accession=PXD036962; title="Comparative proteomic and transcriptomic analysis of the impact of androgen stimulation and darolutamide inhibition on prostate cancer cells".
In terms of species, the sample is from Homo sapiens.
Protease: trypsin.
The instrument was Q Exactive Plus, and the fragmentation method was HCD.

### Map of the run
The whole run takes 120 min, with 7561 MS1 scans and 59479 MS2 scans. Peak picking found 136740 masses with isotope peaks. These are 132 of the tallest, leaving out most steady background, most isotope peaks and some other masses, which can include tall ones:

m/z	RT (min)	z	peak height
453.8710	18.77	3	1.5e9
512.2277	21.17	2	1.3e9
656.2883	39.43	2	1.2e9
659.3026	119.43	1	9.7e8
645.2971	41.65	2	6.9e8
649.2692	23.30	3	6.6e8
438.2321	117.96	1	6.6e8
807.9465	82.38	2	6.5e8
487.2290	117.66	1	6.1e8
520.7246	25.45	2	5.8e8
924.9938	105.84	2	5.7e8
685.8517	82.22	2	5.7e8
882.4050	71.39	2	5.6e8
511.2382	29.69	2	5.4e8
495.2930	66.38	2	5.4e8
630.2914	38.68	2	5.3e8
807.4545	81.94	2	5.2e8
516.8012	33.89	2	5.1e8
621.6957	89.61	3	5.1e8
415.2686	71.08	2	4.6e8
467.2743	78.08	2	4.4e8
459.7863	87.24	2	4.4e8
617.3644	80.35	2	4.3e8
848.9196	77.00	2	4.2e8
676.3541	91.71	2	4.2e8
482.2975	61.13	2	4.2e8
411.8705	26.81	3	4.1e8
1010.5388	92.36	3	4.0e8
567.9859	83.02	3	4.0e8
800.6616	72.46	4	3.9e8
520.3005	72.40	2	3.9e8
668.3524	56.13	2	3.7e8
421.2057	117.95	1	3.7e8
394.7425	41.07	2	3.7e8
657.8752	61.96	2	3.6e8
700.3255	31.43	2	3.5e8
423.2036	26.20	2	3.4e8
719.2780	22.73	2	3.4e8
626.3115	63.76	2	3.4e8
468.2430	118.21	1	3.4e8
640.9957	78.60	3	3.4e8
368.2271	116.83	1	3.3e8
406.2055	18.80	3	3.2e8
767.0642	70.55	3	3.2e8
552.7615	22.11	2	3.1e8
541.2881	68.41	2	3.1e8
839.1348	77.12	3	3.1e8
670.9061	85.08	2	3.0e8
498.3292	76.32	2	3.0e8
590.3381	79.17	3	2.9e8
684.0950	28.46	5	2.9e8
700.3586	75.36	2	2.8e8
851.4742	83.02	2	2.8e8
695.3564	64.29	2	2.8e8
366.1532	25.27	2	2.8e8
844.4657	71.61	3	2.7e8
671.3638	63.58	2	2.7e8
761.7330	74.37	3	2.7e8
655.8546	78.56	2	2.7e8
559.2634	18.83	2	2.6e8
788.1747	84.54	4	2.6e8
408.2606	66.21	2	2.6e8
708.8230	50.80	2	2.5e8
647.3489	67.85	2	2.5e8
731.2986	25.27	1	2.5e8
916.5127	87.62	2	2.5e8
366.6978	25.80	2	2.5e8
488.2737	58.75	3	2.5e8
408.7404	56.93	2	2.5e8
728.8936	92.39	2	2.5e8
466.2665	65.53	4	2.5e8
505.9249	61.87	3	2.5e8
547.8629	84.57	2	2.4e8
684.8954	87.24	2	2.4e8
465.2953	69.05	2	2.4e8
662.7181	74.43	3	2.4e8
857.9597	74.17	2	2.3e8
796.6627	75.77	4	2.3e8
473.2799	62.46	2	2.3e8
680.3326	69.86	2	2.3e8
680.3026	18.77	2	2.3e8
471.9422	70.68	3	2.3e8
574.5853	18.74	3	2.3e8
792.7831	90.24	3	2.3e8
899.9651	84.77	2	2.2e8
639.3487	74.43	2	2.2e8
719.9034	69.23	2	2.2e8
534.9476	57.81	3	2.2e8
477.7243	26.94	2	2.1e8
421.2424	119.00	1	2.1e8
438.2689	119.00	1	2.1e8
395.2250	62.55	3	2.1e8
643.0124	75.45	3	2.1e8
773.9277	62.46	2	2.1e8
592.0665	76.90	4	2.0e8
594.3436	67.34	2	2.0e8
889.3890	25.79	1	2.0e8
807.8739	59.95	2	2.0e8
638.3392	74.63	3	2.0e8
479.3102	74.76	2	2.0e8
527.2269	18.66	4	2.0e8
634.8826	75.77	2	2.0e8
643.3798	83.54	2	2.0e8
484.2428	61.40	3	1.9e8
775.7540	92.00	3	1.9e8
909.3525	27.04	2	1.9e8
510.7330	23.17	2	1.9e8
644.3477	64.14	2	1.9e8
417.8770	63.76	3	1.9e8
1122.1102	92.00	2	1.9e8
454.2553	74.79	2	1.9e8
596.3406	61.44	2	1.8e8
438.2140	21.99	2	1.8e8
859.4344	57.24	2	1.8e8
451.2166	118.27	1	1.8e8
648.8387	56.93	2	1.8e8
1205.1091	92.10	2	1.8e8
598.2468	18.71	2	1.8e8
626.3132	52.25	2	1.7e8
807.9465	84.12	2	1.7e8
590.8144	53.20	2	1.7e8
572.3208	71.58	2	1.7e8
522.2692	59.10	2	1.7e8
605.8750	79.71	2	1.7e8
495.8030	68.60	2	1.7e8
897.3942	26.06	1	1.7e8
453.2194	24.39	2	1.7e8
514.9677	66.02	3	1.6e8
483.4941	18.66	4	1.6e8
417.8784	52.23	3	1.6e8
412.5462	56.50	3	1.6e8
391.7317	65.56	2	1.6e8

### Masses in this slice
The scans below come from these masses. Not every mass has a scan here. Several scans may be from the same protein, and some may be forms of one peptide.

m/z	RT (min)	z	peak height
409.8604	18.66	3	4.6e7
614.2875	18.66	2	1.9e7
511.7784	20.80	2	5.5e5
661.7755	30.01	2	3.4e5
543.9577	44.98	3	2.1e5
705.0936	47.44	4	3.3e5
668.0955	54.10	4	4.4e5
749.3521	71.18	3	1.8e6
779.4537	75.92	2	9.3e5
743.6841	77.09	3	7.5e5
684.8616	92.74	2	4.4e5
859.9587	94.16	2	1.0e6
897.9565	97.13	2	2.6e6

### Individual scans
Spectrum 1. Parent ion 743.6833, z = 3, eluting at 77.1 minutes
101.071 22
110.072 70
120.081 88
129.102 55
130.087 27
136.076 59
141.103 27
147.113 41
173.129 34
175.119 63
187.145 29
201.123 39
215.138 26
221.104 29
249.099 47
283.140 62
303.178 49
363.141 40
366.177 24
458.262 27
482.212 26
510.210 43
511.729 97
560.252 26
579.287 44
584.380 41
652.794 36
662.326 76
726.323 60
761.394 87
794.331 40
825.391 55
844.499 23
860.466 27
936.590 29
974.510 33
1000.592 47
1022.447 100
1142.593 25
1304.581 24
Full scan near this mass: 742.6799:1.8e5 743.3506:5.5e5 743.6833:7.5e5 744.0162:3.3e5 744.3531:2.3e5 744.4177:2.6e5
Top candidate: EHNFFHLDPAN[-17.0265]VVM[+15.9949]FEQR (very low)
Marked peaks:
  101.071 imm Q
  110.072 imm H
  120.081 imm F
  175.119 y1
  249.099 b2-H2O
  303.178 y2
  363.141 b3-H2O
  366.177 HLD internal
  510.210 b4-H2O
  511.729 b8-H2O 2+
  560.252 b9-H2O 2+
  579.287 y4
  652.794 y11 2+
  662.326 y5-CH4SO
  726.323 y5
  761.394 y6-CH4SO
  794.331 b6-H2O
  825.391 y6
  860.466 y7-CH4SO
  1022.447 b8-H2O
  1304.581 y11

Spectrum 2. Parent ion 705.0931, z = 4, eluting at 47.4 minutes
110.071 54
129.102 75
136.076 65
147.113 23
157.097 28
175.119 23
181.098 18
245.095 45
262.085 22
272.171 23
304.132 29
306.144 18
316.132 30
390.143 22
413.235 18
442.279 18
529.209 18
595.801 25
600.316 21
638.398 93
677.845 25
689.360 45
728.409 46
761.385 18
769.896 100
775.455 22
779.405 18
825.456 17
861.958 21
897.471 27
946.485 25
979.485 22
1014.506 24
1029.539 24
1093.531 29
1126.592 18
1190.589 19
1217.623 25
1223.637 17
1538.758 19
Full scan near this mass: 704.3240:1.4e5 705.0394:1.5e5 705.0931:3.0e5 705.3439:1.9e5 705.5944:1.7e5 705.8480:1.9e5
Top candidate: GVM[+15.9949]NQPM[+15.9949]AYAALPSHGQEQHPVGLPR (very high)
Marked peaks:
  110.071 imm H
  129.102 a2
  136.076 imm Y
  157.097 b2
  175.119 y1
  245.095 PM[+15.9949] internal
  262.085 M[+15.9949]N internal
  272.171 y2
  304.132 b3
  306.144 AYA internal
  316.132 PM[+15.9949]A internal
  390.143 M[+15.9949]NQ internal
  442.279 y4
  529.209 b5-NH3
  600.316 y11-H2O 2+
  638.398 y6
  677.845 y12 2+
  761.385 y14-NH3 2+
  769.896 y14 2+
  775.455 y7
  861.958 y16 2+
  897.471 y17 2+
  1014.506 y19 2+
  1217.623 y11
  1538.758 y14

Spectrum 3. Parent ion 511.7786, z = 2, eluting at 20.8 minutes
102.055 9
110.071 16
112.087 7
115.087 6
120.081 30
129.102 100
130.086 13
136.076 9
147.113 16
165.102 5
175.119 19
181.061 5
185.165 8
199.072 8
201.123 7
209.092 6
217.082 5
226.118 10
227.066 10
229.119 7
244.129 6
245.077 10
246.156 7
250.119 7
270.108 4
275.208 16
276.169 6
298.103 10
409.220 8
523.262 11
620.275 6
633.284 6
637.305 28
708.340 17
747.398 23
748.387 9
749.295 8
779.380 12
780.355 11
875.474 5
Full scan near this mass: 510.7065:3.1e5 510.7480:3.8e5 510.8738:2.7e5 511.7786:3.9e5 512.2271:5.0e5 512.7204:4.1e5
Top candidate: FKDLEDKK (very high)
Marked peaks:
  102.055 imm E
  120.081 imm F
  129.102 y1-H2O
  130.086 y1-NH3
  147.113 y1
  244.129 b4-NH3 2+
  275.208 y2
  276.169 b2
  747.398 y6
  875.474 y7
Likely also present: EDAANNYAR (2+, m/z 512.23): y1 175.119, b2 245.077, y2 246.156, y3 409.220, y4 523.262, y5 637.305, y6 708.340, y7 779.380

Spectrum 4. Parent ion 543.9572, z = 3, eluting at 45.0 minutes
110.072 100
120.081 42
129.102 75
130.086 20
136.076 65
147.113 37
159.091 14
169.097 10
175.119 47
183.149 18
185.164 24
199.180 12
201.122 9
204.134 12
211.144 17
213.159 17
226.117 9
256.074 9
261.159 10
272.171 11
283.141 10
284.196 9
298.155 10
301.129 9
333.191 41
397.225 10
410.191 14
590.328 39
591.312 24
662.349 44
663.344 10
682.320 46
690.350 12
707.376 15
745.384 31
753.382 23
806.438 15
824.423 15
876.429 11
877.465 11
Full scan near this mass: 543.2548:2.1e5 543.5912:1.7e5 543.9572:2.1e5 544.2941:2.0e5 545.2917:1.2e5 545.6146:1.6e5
Top candidate: KYLTSNVAYGSTGIR (high)
Marked peaks:
  136.076 imm Y
  175.119 y1
  590.328 y6
  690.350 b6-NH3
  707.376 b6
  753.382 y7
  806.438 b7
  824.423 y8
  877.465 b8

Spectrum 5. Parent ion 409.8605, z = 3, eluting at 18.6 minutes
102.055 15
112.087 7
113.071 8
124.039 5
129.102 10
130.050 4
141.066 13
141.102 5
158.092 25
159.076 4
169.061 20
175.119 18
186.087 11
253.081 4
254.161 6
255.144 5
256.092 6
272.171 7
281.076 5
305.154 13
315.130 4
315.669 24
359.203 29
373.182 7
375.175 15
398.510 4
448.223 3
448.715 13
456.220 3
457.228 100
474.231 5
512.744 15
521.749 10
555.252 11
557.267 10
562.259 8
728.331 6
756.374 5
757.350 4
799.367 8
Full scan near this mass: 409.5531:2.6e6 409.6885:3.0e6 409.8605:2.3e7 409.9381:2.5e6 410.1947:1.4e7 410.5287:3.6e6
Top candidate: NAEPADRDSPR (very high)
Marked peaks:
  102.055 imm E
  112.087 imm R-NH3
  158.092 a2
  169.061 b2-NH3
  175.119 y1
  186.087 b2
  254.161 y2-H2O
  255.144 y2-NH3
  272.171 y2
  305.154 y8 3+
  315.130 b3
  315.669 y5 2+
  359.203 y3
  373.182 y6 2+
  448.223 y8-H2O 2+
  448.715 y8-NH3 2+
  456.220 y4-H2O
  457.228 y8 2+
  474.231 y4
  512.744 y9-H2O 2+
  521.749 y9 2+
  555.252 PADRD internal
  557.267 y10 2+
  728.331 y6-NH3
  799.367 y7-NH3

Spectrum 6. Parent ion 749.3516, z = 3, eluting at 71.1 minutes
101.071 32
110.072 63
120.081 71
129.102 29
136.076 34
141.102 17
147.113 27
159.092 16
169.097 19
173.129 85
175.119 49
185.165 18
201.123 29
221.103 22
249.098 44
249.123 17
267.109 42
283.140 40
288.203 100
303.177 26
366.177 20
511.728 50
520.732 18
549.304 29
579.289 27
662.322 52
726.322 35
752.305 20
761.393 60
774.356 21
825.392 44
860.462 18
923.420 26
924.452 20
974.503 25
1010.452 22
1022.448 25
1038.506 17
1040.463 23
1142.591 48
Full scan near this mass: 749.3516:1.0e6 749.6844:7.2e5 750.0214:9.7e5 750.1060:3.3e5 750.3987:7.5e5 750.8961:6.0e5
Top candidate: EHNFFHLDPANVVM[+15.9949]FEQR (very high)
Marked peaks:
  101.071 imm Q
  110.072 imm H
  120.081 imm F
  141.102 PA-CO internal
  169.097 PA internal
  175.119 y1
  249.098 b2-H2O
  267.109 b2
  283.140 PAN internal
  303.177 y2
  366.177 HLD internal
  511.728 b8-H2O 2+
  520.732 b8 2+
  579.289 y4
  662.322 y5-CH4SO
  726.322 y5
  761.393 y6-CH4SO
  825.392 y6
  860.462 y7-CH4SO
  924.452 y7
  974.503 y8-CH4SO
  1022.448 b8-H2O
  1038.506 y8
  1040.463 b8
  1142.591 y10-CH4SO

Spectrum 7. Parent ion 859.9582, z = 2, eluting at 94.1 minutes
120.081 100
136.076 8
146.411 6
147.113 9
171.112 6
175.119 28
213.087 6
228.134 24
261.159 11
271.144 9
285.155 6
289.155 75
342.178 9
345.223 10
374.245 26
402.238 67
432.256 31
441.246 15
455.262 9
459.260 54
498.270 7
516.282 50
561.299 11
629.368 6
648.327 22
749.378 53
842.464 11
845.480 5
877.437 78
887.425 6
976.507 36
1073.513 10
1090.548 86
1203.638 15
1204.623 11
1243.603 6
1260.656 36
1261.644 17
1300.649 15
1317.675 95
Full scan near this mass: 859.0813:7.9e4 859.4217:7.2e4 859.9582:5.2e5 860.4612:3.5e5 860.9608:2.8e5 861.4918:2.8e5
Top candidate: [+27.9949]-LFIGGLNVQTSESGLR (high)
Marked peaks:
  120.081 imm F
  171.112 IG internal
  175.119 y1
  228.134 LN internal
  261.159 a2
  271.144 b2-H2O
  285.155 GLN internal
  289.155 b2
  342.178 NVQ internal
  345.223 y3
  374.245 a3
  402.238 b3
  432.256 y4
  441.246 b4-H2O
  455.262 LNVQ internal
  459.260 b4
  498.270 b5-H2O
  516.282 b5
  561.299 y5
  629.368 b6
  648.327 y6
  749.378 y7
  877.437 y8
  976.507 y9
  1073.513 y10-NH3
  1090.548 y10
  1203.638 y11
  1260.656 y12
  1300.649 y13-NH3
  1317.675 y13

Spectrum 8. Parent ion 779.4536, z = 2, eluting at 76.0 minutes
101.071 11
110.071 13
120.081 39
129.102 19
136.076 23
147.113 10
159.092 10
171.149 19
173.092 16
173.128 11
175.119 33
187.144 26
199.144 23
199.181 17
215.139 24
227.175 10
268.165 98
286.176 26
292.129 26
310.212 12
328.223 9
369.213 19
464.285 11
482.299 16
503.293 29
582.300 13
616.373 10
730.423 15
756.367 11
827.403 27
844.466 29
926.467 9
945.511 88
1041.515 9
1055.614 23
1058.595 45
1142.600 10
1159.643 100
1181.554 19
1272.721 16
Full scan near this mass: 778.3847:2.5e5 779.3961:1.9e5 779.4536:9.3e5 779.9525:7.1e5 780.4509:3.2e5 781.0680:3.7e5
Top candidate: ATLITITNNIGSIAR (very high)
Marked peaks:
  173.092 b2
  175.119 y1
  187.144 TL-CO internal
  199.181 LI-CO internal
  215.139 TL internal
  227.175 LI internal
  268.165 b3-H2O
  286.176 b3
  310.212 TLI-H2O internal
  328.223 TLI internal
  482.299 b5-H2O
  503.293 y5
  616.373 y6
  730.423 y7
  844.466 y8
  945.511 y9
  1055.614 b10
  1058.595 y10
  1159.643 y11
  1272.721 y12

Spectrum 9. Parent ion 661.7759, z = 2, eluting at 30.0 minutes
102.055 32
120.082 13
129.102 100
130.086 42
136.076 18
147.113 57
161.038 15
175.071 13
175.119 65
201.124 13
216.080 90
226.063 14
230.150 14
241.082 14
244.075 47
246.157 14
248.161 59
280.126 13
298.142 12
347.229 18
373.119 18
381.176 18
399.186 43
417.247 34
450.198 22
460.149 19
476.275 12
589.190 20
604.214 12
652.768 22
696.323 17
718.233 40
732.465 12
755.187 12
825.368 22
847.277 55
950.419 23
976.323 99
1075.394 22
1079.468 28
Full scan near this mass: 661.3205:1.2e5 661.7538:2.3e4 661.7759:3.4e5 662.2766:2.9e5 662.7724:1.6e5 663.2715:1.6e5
Top candidate: C[+57.0215]T[-18.0106]ESEEEEVTK (high)
Marked peaks:
  102.055 imm E
  129.102 y1-H2O
  130.086 y1-NH3
  147.113 y1
  201.124 VT internal
  216.080 a2
  226.063 b2-H2O
  230.150 y2-H2O
  244.075 b2
  248.161 y2
  347.229 y3
  373.119 b3
  460.149 b4
  476.275 y4
  589.190 b5
  652.768 precursor-H2O 2+
  718.233 b6
  847.277 b7
  950.419 y8
  976.323 b8
  1075.394 b9
  1079.468 y9

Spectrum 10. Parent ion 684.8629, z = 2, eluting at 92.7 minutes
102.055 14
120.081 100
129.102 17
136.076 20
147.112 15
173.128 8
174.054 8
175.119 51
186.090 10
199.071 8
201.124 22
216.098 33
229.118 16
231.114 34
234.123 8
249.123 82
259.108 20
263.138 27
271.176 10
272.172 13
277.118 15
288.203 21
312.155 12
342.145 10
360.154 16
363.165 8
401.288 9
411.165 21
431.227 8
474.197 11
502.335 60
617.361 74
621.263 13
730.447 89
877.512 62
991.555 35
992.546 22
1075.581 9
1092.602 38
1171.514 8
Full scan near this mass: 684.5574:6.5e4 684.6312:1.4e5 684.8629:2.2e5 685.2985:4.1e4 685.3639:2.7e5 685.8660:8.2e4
Top candidate: EFTNFLDTIIR (very high)
Marked peaks:
  102.055 a1
  120.081 imm F
  175.119 y1
  201.124 LD-CO internal
  216.098 TN internal
  229.118 LD internal
  249.123 a2
  259.108 b2-H2O
  271.176 y2-NH3
  277.118 b2
  288.203 y2
  360.154 b3-H2O
  363.165 FTN internal
  401.288 y3
  474.197 b4-H2O
  502.335 y4
  617.361 y5
  621.263 b5-H2O
  730.447 y6
  877.512 y7
  991.555 y8
  1075.581 y9-NH3
  1092.602 y9

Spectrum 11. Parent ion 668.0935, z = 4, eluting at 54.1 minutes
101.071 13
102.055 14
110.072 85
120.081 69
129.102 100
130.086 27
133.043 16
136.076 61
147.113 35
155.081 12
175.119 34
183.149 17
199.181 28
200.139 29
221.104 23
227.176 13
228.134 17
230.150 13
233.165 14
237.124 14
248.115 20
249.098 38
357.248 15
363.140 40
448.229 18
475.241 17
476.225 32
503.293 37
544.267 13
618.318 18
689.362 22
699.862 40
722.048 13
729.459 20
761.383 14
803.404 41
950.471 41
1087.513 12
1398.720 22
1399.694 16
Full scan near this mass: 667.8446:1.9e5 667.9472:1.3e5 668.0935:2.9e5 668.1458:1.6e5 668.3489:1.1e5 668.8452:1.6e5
Top candidate: QHNILTYGNTKPLTHFNADLSQR picked at isotope +1 (low); or QHNILTYGN[+0.9840]TKPLTHFNADLSQR (very low)
The extra dalton could be deamidation or an isotope peak.
Marked peaks (first sequence):
  101.071 a1
  110.072 imm H
  120.081 imm F
  136.076 imm Y
  175.119 y1
  199.181 IL-CO internal
  200.139 NI-CO internal
  227.176 IL internal
  228.134 NI internal
  230.150 TK internal
  248.115 b2-H2O
  249.098 b2-NH3
  363.140 b3-NH3
  475.241 b4-H2O
  476.225 b4-NH3
  503.293 y4
  544.267 y9 2+
  618.318 y5
  689.362 y6
  699.862 y12 2+
  803.404 y7
  950.471 y8
  1087.513 y9
  1398.720 y12

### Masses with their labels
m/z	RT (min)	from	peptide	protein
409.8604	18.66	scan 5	NAEPADRDSPR	UAP1L1
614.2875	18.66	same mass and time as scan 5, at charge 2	NAEPADRDSPR	UAP1L1
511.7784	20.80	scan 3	FKDLEDKK	USP14
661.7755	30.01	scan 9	C[+57.0215]T[-18.0106]ESEEEEVTK	USP14
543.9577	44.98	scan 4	KYLTSNVAYGSTGIR	PANK2 (or a close relative)
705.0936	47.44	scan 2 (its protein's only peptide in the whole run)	GVM[+15.9949]NQPM[+15.9949]AYAALPSHGQEQHPVGLPR	MAML3 (rests on one peptide)
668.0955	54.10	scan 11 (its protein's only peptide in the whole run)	QHNILTYGNTKPLTHFNADLSQR picked at isotope +1 (uncertain)	MAML3 (rests on one peptide)
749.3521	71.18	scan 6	EHNFFHLDPANVVM[+15.9949]FEQR	UAP1L1
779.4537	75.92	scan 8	ATLITITNNIGSIAR	PANK2
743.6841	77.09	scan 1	EHNFFHLDPAN[-17.0265]VVM[+15.9949]FEQR (only a guess)	UAP1L1, if the peptide is right
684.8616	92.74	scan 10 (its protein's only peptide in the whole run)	EFTNFLDTIIR	CENPI (rests on one peptide)
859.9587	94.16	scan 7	[+27.9949]-LFIGGLNVQTSESGLR	HNRNPA0
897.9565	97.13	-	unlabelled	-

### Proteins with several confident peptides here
- Scans 2 and 11: 2 peptides of Mastermind-like protein 3 (MAML3, Q96JK9). These scans cover residues 593-615 and 677-702 of its 1138 residues.
- Scans 3 and 9: 2 peptides of Ubiquitin carboxyl-terminal hydrolase 14 (USP14, P54578). These scans cover residues 257-267 and 374-381 of its 494 residues.
- Scans 4 and 8: 2 peptides of Pantothenate kinase 2, mitochondrial (PANK2, Q9BZ23). These scans cover residues 250-264 and 492-506 of its 570 residues. 1 of the peptides could also come from a close relative.
- Scans 5 and 6: 2 peptides of UDP-N-acetylhexosamine pyrophosphorylase-like protein 1 (UAP1L1, Q3KQV9). These scans cover residues 183-200 and 411-421 of its 507 residues. Scan 1 may belong here too.